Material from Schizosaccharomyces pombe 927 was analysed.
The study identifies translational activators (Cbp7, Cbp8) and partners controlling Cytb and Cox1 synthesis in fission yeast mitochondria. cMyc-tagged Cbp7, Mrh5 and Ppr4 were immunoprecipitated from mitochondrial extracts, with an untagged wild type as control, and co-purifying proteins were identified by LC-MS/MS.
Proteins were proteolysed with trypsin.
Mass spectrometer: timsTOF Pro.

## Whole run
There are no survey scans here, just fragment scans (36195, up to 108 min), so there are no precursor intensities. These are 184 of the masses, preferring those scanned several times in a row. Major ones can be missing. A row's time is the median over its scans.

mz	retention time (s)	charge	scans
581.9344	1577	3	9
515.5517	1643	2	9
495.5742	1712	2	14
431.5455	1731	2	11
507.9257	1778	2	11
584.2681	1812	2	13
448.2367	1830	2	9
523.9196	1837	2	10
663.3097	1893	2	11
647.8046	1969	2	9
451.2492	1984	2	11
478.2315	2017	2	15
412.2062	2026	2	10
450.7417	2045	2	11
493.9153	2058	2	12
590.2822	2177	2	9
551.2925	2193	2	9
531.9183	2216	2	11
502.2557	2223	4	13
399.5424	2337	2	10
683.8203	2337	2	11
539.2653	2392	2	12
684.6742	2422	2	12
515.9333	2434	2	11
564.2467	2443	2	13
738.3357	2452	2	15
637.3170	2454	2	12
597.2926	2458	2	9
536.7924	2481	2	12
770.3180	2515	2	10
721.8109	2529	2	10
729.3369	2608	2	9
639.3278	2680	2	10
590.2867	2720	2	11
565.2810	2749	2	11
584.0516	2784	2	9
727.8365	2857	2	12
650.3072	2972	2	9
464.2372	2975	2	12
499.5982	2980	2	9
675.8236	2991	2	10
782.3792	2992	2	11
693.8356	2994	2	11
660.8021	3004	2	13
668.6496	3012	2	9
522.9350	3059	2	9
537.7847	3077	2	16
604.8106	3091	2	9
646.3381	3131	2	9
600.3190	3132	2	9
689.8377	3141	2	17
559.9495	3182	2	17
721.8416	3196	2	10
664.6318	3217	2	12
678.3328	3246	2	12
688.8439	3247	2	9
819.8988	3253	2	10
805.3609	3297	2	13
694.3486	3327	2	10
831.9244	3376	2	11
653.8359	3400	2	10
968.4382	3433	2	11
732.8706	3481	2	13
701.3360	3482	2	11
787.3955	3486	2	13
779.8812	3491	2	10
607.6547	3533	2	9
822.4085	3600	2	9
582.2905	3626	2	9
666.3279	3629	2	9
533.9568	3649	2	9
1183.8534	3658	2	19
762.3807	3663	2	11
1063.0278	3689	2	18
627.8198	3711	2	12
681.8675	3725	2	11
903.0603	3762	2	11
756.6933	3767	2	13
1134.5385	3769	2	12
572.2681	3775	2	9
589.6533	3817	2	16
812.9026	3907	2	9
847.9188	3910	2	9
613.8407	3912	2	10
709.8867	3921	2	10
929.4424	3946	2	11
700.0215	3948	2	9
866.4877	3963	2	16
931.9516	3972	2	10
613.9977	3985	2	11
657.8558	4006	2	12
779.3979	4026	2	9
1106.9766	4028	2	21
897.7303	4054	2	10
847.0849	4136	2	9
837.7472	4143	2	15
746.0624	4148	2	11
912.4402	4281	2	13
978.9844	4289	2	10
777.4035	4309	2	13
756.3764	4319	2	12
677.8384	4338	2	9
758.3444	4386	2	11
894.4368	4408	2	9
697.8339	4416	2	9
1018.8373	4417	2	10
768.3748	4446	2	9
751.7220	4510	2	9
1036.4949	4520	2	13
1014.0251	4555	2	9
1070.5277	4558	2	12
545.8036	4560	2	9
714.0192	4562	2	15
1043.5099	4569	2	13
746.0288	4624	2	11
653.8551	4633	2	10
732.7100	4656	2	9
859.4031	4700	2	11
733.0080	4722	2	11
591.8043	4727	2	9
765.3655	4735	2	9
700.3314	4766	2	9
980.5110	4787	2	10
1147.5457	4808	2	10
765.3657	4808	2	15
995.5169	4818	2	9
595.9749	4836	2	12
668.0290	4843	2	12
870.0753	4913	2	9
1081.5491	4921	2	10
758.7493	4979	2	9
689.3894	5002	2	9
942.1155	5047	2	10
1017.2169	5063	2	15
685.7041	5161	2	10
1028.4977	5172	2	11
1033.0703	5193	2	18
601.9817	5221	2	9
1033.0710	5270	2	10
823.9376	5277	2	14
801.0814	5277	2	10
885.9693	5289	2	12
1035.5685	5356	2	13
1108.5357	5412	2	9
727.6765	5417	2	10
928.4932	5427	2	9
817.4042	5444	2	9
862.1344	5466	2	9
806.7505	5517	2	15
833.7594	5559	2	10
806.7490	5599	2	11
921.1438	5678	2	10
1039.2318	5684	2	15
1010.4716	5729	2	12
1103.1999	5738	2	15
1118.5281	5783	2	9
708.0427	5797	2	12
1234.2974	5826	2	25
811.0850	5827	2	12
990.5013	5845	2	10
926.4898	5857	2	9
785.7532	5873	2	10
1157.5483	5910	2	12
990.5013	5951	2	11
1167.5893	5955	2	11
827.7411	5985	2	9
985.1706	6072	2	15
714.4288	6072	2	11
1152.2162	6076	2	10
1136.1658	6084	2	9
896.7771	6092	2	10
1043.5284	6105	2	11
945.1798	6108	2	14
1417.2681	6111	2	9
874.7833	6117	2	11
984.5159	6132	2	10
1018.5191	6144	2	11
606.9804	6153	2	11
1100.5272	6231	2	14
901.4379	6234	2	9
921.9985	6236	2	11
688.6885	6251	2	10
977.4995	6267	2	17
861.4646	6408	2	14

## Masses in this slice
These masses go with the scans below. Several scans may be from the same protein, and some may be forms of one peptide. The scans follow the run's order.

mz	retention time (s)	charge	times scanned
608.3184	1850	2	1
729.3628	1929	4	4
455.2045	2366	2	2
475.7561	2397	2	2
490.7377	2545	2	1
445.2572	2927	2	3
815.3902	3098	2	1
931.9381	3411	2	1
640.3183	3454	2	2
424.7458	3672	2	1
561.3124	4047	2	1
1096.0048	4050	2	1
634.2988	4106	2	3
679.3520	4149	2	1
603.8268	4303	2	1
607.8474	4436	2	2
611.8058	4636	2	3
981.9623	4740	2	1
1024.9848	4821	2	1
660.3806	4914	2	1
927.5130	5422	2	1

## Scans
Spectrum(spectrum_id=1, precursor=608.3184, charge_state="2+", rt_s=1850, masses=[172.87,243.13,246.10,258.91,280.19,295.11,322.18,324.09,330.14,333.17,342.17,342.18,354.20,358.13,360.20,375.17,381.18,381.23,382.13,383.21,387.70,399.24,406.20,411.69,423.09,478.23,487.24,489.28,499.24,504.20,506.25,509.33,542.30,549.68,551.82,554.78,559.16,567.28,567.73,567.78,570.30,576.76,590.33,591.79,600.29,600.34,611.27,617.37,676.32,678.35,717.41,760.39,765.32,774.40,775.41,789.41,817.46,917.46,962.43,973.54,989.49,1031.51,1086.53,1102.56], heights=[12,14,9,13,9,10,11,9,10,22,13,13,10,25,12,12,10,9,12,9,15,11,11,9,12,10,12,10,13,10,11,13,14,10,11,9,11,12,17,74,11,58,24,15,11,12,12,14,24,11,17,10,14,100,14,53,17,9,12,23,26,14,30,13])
Sequences that fit:
* IANQINQTGEK, probability 90%
Peak identities:
y7	789.41
y6	676.32
y3	333.17
y9	1031.51
y10	1102.56
y8	917.46

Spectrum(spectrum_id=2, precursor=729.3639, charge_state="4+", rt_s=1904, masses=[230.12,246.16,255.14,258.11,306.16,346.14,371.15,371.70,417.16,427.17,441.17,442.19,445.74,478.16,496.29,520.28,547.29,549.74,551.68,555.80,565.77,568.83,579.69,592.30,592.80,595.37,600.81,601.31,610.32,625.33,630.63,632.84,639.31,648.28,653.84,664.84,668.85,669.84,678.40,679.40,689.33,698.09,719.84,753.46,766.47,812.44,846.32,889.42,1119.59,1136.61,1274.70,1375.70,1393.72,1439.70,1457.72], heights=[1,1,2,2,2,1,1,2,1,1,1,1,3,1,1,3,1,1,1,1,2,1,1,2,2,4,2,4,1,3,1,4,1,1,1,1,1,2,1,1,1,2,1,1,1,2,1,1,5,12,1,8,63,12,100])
Sequences that fit: no reliable match

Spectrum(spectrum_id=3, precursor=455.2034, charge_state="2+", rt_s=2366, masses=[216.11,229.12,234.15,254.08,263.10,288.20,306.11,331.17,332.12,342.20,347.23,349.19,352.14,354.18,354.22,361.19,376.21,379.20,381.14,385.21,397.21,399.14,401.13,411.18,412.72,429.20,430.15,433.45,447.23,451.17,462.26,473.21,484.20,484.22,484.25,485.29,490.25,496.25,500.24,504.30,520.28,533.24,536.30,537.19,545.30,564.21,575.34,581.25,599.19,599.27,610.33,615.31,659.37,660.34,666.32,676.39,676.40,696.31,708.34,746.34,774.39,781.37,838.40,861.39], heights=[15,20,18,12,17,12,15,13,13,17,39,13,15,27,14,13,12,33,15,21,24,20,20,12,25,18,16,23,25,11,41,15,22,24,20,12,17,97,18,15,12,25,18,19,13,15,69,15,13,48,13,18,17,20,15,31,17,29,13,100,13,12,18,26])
Sequences that fit:
* YFDSSYK, probability 99%
Peak identities:
y6	746.34
y5	599.27
y3-H2O	379.20
y3	397.21
y4	484.25
y5-H2O	581.25
Looks chimeric with: SM[Oxidation]TIDLSK (2+), giving y3 347.23, y4 462.26, y5 575.34, y6 676.39

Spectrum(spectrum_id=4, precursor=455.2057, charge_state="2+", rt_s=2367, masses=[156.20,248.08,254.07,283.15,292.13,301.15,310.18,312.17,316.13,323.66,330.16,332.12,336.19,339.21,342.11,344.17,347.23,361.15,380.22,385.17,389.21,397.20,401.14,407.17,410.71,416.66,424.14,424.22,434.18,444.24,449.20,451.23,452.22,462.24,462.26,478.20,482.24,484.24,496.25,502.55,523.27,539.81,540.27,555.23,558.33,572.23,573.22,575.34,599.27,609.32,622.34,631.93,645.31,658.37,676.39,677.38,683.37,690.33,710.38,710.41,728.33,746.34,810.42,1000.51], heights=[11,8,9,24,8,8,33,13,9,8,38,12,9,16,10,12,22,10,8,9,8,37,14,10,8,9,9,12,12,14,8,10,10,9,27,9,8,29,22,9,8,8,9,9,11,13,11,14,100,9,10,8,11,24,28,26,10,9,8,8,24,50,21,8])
Same precursor as scan 3 and at about the same time. Recurring here: that scan's y3, y4, y5 and y6.
Sequences that fit:
* YFDSSYK, probability 99%
Peak identities:
y5	599.27
y6	746.34
y3	397.20
y2	310.18
y4	484.24
a2	283.15
y6-H2O	728.33
Looks chimeric with: SM[Oxidation]TIDLSK (2+), giving y3 347.23, y4 462.26, y5 575.34, y6 676.39

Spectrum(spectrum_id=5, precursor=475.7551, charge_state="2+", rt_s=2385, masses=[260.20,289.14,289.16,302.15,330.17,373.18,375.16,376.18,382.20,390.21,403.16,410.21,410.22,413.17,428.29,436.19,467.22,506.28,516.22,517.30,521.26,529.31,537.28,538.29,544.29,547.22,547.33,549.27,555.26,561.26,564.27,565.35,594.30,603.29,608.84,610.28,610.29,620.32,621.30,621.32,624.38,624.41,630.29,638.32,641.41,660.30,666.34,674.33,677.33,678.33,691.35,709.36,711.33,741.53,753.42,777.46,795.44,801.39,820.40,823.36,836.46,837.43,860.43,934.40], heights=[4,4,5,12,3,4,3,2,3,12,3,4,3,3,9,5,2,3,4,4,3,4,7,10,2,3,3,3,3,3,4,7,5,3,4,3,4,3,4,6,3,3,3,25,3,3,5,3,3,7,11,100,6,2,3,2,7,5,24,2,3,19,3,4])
Sequences that fit:
* IQATFTGGR, probability 99%
Peak identities:
y7	709.36
y6	638.32
y8-NH3	820.40
y8	837.43
y4	390.21
y7-H2O	691.35
y5	537.28
y3	289.16
y4-NH3	373.18
y8-H2O++	410.21
y6-NH3	621.30
y6-H2O	620.32

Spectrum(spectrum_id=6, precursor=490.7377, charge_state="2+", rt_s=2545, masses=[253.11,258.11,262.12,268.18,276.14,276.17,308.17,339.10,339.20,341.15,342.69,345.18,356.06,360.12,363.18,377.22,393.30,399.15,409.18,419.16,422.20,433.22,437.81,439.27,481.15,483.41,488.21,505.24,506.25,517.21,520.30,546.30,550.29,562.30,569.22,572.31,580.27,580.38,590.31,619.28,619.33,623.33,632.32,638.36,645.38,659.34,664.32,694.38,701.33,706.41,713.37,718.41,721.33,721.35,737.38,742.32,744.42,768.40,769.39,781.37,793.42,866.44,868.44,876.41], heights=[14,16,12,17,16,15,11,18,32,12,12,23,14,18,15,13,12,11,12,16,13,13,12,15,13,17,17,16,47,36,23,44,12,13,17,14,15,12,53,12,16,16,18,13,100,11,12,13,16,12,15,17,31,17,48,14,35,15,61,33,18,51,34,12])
Sequences that fit:
* NEFNIESK, probability 95%
Peak identities:
y5	590.31
y7	866.44
y6	737.38
y3-H2O	345.18
y3	363.18
y5-H2O	572.31

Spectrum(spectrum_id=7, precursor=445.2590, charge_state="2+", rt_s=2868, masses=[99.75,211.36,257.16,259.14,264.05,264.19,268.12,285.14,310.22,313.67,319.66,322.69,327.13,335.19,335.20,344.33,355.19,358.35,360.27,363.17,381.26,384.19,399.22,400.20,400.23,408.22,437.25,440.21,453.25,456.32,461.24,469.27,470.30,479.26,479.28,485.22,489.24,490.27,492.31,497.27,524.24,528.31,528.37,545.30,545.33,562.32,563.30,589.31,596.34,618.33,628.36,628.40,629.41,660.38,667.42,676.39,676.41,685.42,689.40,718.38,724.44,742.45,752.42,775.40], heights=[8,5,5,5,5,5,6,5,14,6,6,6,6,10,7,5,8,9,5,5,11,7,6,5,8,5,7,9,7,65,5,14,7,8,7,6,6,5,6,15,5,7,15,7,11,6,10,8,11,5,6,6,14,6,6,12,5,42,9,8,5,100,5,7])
Sequences that fit:
* FGGTAPLVK, probability 99%
Peak identities:
y8	742.45
y4	456.32
y7	685.42
internal PLV	310.22
y7-H2O	667.42
y6	628.40
y8-H2O	724.44
b4	363.17
y5++	264.19

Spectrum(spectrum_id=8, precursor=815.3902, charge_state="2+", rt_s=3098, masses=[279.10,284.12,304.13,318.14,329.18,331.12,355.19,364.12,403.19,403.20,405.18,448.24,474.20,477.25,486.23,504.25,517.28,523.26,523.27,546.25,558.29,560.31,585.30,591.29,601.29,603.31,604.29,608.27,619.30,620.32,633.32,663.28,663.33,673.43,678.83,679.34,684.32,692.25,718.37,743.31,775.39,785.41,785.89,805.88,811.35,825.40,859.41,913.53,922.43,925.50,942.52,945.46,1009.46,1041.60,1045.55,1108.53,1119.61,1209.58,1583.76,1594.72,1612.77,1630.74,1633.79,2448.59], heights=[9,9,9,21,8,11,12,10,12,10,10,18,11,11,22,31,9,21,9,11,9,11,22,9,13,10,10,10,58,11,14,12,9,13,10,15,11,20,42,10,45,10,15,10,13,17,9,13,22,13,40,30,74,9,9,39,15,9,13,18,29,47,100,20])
Sequences that fit:
* VSSFTVSM[Oxidation]GVGNTEAK, probability 99%
Peak identities:
y10	1009.46
y6	619.30
y8	775.39
y7	718.37
y11	1108.53
b5-H2O	504.25
y10-CH4SO	945.46
y9	922.43
y4	448.24
y13++ isotope	679.34
y6-H2O	601.29
y11-NH3++	546.25
b6-H2O	603.31
y13++	678.83
b4-H2O	403.20
internal M[Oxidation]GV	304.13
y12	1209.58
y3-H2O	329.18

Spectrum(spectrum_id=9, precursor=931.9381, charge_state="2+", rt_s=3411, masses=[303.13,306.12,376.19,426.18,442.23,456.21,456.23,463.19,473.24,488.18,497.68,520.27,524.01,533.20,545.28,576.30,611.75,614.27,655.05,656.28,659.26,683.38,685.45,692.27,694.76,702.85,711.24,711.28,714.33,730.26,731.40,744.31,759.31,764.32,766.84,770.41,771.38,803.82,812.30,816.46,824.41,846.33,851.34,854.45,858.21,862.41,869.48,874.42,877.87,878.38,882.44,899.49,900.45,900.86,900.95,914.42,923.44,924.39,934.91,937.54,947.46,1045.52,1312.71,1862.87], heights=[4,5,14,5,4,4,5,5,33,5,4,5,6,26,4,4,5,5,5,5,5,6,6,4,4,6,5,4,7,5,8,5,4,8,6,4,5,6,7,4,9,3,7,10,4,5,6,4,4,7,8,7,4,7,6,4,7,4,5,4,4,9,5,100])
Sequences that fit:
* TGGSM[Oxidation]TPGLGAM[Oxidation]SPIPGSGR, probability 90%
Peak identities:
precursor	1862.87
y5	473.24
b6-H2O	533.20
y4	376.19
y11	1045.52
y7	683.38
b4	303.13
y5-NH3	456.21
y8	770.41

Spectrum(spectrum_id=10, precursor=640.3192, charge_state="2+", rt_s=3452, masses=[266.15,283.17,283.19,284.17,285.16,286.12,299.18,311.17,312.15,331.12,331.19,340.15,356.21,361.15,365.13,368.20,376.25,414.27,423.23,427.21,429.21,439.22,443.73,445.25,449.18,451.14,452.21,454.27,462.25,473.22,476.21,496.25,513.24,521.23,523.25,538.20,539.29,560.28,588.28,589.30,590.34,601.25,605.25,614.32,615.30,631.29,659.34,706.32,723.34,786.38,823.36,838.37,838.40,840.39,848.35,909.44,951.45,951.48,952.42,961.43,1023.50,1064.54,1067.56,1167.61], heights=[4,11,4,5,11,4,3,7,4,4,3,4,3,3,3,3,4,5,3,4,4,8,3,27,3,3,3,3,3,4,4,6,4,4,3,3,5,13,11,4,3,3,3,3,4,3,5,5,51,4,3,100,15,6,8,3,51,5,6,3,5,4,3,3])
Sequences that fit:
* GGTLIDYDGNVR, probability 99%
Peak identities:
y7	838.37
y6	723.34
y8	951.45
y4	445.25
y5	560.28
b4-H2O	311.17
y6-NH3	706.32
b6-H2O	539.29
y9	1064.54

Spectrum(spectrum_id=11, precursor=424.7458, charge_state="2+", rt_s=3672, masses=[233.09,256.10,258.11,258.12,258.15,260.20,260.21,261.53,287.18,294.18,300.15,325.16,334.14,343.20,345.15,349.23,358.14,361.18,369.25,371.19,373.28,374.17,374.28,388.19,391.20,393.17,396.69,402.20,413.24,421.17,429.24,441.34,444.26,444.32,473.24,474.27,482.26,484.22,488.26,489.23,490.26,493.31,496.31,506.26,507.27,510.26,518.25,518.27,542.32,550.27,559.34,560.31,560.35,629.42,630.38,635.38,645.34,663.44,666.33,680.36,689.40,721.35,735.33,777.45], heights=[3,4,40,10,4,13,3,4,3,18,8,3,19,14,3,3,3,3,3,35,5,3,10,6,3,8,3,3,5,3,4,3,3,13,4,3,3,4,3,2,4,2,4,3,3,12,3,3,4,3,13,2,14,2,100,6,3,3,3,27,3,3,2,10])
Sequences that fit:
* AFADALIK, probability 99%
Peak identities:
y6	630.38
internal ADA	258.11
internal ADAL	371.19
internal FAD	334.14
y4	444.32
y5	559.34
y2	260.20
y7	777.45
internal DAL	300.15
internal DALI	413.24
y3	373.28
y5-NH3	542.32

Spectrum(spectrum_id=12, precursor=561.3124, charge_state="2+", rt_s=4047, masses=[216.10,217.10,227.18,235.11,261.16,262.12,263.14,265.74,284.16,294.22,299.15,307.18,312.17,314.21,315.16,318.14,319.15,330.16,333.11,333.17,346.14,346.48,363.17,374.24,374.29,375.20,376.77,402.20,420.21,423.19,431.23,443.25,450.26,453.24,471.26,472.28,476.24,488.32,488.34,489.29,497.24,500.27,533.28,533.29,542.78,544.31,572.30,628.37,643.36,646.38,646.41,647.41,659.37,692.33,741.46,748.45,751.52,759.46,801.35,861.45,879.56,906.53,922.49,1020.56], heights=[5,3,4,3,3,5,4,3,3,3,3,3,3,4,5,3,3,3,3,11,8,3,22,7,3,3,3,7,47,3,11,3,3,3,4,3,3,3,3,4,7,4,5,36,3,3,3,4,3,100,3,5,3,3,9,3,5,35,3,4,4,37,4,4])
Sequences that fit:
* TNFILISEGK, probability 99%
Peak identities:
y6	646.38
y4	420.21
y8	906.53
y5	533.29
y7	759.46
b3	363.17
y3	333.17
y7-H2O	741.46
b3-NH3	346.14
y4-H2O	402.20
b2	216.10
y3-H2O	315.16
y6-H2O	628.37
internal IL	227.18
internal LIS	314.21
y9	1020.56
internal NFI	375.20
b5-NH3	572.30
internal LISE	443.25
internal ISE	330.16
b4	476.24

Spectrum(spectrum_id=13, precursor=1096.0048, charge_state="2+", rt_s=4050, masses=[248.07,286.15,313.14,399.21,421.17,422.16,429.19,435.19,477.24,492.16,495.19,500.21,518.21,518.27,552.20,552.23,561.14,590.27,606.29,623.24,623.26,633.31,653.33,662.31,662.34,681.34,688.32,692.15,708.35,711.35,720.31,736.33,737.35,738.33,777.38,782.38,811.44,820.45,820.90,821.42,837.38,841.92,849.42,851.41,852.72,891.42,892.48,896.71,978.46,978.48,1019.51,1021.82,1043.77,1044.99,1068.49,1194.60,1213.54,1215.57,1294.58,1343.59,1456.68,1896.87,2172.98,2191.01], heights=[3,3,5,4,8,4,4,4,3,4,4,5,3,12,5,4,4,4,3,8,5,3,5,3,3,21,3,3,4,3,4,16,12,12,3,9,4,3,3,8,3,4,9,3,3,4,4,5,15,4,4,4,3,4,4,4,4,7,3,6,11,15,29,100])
Sequences that fit:
* YEQMALLESQTDTYSQQR, probability 99%
Peak identities:
precursor	2191.01
y5	681.34
b6	736.33
b8	978.46
y4	518.27
b7	849.42
y6	782.38
a7	821.42
b3	421.17
b5	623.24
b4	552.20
y10	1213.54
y2-NH3	286.15
b11	1294.58

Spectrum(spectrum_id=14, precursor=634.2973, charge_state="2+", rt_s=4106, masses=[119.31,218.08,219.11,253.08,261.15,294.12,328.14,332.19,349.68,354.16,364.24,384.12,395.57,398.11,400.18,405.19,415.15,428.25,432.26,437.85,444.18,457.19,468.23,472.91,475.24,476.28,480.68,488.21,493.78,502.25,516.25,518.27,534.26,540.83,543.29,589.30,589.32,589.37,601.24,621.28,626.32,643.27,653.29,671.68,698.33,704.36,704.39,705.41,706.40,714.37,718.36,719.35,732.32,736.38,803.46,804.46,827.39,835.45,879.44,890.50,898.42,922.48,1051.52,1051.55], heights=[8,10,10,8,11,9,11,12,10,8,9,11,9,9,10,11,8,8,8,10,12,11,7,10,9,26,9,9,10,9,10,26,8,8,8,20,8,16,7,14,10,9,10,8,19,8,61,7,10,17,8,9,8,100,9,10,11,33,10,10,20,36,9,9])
Sequences that fit:
* TDESVFAWANK, probability 99%
Peak identities:
y6	736.38
y8	922.48
y7	835.45
y4	518.27
y5	589.30
y3	332.19
internal FAW	405.19
y2	261.15
y6-NH3	719.35
y9	1051.52
b7-H2O	732.32
b4-H2O	415.15

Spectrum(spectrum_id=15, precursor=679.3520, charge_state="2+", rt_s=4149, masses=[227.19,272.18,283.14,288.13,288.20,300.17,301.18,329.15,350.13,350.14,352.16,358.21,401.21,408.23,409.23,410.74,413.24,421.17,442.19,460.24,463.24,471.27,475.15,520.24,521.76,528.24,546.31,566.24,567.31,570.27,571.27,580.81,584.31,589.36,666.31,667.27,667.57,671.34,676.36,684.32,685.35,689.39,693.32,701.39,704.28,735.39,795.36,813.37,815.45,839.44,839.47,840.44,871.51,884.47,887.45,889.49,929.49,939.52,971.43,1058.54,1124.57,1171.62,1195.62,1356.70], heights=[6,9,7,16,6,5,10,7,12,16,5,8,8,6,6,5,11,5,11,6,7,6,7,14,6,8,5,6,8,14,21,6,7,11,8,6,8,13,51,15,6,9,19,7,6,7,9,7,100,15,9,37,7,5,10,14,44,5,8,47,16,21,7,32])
Sequences that fit:
* WLENPETLEVK, probability 99%
Peak identities:
y7	815.45
y9	1058.54
y8	929.49
y10	1171.62
internal PETLE	570.27
y5	589.36
a2	272.18
a3	401.21
y7++	408.23

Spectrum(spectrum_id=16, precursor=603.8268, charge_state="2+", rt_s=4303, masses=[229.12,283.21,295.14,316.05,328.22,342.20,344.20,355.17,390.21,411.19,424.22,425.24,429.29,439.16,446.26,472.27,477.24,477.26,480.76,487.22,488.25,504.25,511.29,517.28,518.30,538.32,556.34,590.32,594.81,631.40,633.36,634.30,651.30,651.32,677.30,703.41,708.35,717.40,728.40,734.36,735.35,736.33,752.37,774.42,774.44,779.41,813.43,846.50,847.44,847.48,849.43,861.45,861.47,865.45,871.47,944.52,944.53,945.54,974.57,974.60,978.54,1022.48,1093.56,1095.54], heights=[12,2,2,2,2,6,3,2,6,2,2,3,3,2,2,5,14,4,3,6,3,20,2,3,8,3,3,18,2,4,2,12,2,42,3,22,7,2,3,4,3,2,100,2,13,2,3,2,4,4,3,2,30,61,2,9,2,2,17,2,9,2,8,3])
Sequences that fit:
* IDILTFNQSR, probability 99%
Peak identities:
y6	752.37
y7	865.45
y5	651.32
b6	703.41
y4	504.25
b2	229.12
y5-NH3	634.30
y8	978.54
y9	1093.56
y3	390.21
b3	342.20
y4-NH3	487.22
y7-H2O	847.44
y6-H2O	734.36
y8-H2O++	480.76
b5-H2O	538.32
y6-NH3	735.35
b5	556.34
internal ILT	328.22
y7-H2O++	424.22

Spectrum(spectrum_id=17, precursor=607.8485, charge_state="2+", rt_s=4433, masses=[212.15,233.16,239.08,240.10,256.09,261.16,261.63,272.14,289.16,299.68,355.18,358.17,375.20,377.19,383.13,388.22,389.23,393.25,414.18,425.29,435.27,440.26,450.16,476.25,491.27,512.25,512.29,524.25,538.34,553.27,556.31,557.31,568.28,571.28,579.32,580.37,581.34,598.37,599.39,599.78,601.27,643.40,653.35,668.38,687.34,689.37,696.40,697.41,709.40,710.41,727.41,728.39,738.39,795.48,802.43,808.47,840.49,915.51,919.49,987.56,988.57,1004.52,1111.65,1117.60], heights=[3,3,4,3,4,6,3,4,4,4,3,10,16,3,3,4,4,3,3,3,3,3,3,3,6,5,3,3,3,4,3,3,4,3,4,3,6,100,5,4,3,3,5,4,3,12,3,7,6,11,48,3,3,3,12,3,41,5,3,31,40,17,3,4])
Sequences that fit:
* NIFIEPIVNR, probability 99%
Peak identities:
y5	598.37
y6	727.41
y7	840.49
y8	987.56
b3	375.20
b3-NH3	358.17
y5-NH3	581.34
y6-H2O	709.40
internal IF	261.16
y3	388.22
y2-NH3	272.14
y2	289.16
y5++	299.68
internal IF-CO	233.16

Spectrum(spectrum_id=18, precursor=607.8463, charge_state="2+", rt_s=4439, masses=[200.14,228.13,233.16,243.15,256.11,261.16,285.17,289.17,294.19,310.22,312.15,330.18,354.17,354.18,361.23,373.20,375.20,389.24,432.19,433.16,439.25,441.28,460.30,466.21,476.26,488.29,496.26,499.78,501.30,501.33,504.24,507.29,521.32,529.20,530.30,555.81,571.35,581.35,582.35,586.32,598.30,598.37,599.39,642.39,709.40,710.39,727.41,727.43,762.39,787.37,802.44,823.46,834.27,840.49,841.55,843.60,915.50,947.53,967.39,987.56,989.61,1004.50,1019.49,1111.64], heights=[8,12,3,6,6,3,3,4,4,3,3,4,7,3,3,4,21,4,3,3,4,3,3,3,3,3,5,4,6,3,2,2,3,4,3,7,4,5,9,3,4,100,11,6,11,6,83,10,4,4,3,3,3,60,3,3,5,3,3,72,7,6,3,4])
Same precursor as scan 17 and at about the same time. The peaks in common include that scan's b3, y5, y6, y7 and y8.
Sequences that fit:
* NIFIEPIVNR, probability 90%
Peak identities:
y5	598.37
y6	727.41
y8	987.56
y7	840.49
b3	375.20
b2	228.13
y6-H2O	709.40
a2	200.14
y6-NH3	710.39
y5-NH3	581.35
internal IF-CO	233.16
internal PIV	310.22
internal IF	261.16
y7-NH3	823.46
b4	488.29

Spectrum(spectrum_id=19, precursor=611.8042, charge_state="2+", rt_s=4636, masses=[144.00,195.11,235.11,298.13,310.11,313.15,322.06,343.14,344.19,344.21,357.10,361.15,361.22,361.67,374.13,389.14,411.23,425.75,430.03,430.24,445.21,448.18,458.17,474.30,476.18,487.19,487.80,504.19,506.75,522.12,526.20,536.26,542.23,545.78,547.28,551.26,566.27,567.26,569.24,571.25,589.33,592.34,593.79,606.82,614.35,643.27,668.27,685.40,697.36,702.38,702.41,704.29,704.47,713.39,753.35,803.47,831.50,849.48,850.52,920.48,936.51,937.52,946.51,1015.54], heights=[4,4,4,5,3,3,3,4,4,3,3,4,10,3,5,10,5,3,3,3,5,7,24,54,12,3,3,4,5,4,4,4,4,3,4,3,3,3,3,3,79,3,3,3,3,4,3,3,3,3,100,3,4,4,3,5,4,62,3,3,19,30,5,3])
Sequences that fit:
* DGNSFLDLSVR, probability 99%
Peak identities:
y6	702.41
y5	589.33
y7	849.48
y4	474.30
y8	936.51
y3	361.22
b4	374.13
y3-NH3	344.19
y10-NH3++	545.78
b4-NH3	357.10

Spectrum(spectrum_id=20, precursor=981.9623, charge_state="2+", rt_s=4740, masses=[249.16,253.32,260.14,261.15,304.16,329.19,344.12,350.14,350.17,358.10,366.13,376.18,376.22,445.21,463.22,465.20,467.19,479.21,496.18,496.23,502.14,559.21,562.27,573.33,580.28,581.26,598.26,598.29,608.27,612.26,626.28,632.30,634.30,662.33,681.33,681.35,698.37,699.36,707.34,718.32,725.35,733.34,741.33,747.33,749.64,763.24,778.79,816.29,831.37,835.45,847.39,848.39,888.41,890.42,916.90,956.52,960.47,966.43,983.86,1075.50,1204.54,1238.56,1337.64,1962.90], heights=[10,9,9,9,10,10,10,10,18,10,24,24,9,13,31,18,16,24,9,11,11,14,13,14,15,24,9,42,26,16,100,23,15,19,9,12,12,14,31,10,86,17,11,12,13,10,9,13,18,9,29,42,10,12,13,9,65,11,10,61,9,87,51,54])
Sequences that fit:
* LFDSYVYDINTAEQER, probability 99%
Peak identities:
b5	626.28
y10	1238.56
b6	725.35
y8	960.47
y9	1075.50
precursor	1962.90
y11	1337.64
a5	598.29
b4	463.22
b6-H2O	707.34
y7	847.39
b5-H2O	608.27
internal DSY	366.13
b3	376.18
y5	632.30
internal DSYV	465.20
internal SYV	350.17
y6	733.34
b4-H2O	445.21
y15-NH3++	916.90
internal FDS	350.14
y2	304.16
b7	888.41

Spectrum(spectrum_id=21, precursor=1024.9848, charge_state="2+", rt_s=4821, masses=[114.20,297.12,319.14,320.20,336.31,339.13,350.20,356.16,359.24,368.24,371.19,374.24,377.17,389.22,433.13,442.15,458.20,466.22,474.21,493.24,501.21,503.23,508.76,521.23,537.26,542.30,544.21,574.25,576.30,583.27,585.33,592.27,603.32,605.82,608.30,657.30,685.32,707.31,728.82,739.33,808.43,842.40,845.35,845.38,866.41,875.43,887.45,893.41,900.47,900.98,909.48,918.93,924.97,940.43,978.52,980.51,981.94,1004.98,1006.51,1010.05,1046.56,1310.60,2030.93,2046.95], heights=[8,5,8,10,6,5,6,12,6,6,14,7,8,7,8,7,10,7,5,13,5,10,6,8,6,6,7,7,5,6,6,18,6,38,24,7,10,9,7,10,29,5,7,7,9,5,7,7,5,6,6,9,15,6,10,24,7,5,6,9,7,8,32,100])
Sequences that fit:
* SQSAFAFDNTATSIAASTMK, probability 90%
Peak identities:
y8	808.43
y10	980.51
y6	608.30
b6	592.27
a5	493.24
b4-H2O	356.16
b5-H2O	503.23
b7	739.33
b5	521.23
y13	1310.60
b6-H2O	574.25
y4	466.22
y5	537.26
y9	909.48

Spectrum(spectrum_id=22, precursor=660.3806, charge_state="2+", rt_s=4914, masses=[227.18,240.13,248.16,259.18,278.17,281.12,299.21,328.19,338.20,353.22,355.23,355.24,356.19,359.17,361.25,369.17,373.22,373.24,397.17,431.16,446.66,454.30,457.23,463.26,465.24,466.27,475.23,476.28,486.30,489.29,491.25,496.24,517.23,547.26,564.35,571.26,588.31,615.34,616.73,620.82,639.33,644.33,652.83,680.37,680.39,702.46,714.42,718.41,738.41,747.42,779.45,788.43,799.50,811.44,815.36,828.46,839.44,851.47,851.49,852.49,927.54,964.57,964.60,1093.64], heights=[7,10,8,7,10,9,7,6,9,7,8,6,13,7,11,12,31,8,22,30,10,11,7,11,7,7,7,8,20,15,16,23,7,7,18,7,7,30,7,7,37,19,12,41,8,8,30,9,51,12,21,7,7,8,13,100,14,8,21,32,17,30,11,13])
Sequences that fit:
* GAVGALIVYDITK, probability 99%
Peak identities:
y6	738.41
y5	639.33
y8	964.57
y7	851.49
b7-H2O	564.35
b5	356.19
y3	361.25
y2	248.16
y4	476.28

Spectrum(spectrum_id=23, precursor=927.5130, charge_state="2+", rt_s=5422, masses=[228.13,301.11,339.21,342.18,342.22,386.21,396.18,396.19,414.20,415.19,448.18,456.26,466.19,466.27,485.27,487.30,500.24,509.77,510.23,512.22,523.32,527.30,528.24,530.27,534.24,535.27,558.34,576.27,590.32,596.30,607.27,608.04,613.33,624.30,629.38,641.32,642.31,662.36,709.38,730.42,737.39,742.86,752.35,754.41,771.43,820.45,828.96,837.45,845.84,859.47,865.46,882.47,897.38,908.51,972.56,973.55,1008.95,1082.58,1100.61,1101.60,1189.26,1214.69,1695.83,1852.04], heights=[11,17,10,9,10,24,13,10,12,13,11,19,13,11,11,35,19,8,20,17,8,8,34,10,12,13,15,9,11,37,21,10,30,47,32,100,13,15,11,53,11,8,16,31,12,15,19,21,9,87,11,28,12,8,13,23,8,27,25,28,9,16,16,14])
Sequences that fit:
* GENINIIQLETAAGAAIR, probability 99%
Peak identities:
b6	641.32
y9	859.47
y8	730.42
b6-NH3	624.30
y5	487.30
b5	528.24
y7	629.38
b7	754.41
a6	613.33
y11 isotope	1101.60
b8	882.47
y11-H2O	1082.58
y11	1100.61
a4	386.21
b5-H2O	510.23
b3	301.11
y6	558.34
y10	972.56
b4	414.20
internal NI	228.13
b7-NH3	737.39
b8-NH3	865.46
b4-H2O	396.19
y3-NH3	342.22
internal NIN	342.18

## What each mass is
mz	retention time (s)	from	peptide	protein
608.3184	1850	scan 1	IANQINQTGEK	sed5
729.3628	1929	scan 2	unknown	-
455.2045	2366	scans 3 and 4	YFDSSYK	SPBC21H7.03c
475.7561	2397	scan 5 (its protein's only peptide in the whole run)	IQATFTGGR	lsm7 (rests on one peptide)
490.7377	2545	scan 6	NEFNIESK	ypt3
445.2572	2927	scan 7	FGGTAPLVK	fyu1
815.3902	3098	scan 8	VSSFTVSM[Oxidation]GVGNTEAK	SPAC22F8.05
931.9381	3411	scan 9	TGGSM[Oxidation]TPGLGAM[Oxidation]SPIPGSGR	SPAC22F8.05
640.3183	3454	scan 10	GGTLIDYDGNVR	fyu1
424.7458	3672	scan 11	AFADALIK	SPAC22F8.05
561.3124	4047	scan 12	TNFILISEGK	SPBC21H7.03c
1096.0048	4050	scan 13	YEQMALLESQTDTYSQQR	sed5
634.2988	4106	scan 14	TDESVFAWANK	SPAC22F8.05
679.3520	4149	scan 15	WLENPETLEVK	SPAC22F8.05
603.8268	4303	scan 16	IDILTFNQSR	fyu1
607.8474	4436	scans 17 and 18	NIFIEPIVNR	SPBC21H7.03c
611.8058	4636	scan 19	DGNSFLDLSVR	fyu1
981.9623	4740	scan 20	LFDSYVYDINTAEQER	SPBC21H7.03c
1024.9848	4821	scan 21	SQSAFAFDNTATSIAASTMK	fyu1
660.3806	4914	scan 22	GAVGALIVYDITK	ypt3
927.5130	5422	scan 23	GENINIIQLETAAGAAIR	fyu1

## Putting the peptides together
- Scans 1 and 13: 2 peptides of Integral membrane protein sed5 (sed5, O13644). These scans cover residues 50-60 and 207-224 of its 309 residues.
- Scans 3, 4, 12, 17, 18 and 20: 4 peptides of Thiamine-repressible acid phosphatase SPBC21H7.03c (SPBC21H7.03c, O60172). These scans cover residues 152-167, 188-197, 232-241 and 245-251 of its 463 residues.
- Scans 6 and 22: 2 peptides of GTP-binding protein ypt3 (ypt3, P17610). These scans cover residues 33-40 and 82-94 of its 214 residues.
- Scans 7, 10, 16, 19, 21 and 23: 6 peptides of Probable UTP--glucose-1-phosphate uridylyltransferase (fyu1, P78811). These scans cover residues 15-34, 136-146, 185-194, 287-298, 358-375 and 421-429 of its 506 residues.
- Scans 8, 9, 11, 14 and 15: 5 peptides of Putative alpha,alpha-trehalose-phosphate synthase [UDP-forming] 100 kDa subunit (SPAC22F8.05, Q9UUI7). These scans cover residues 88-107, 274-281, 397-407, 845-855 and 858-873 of its 891 residues.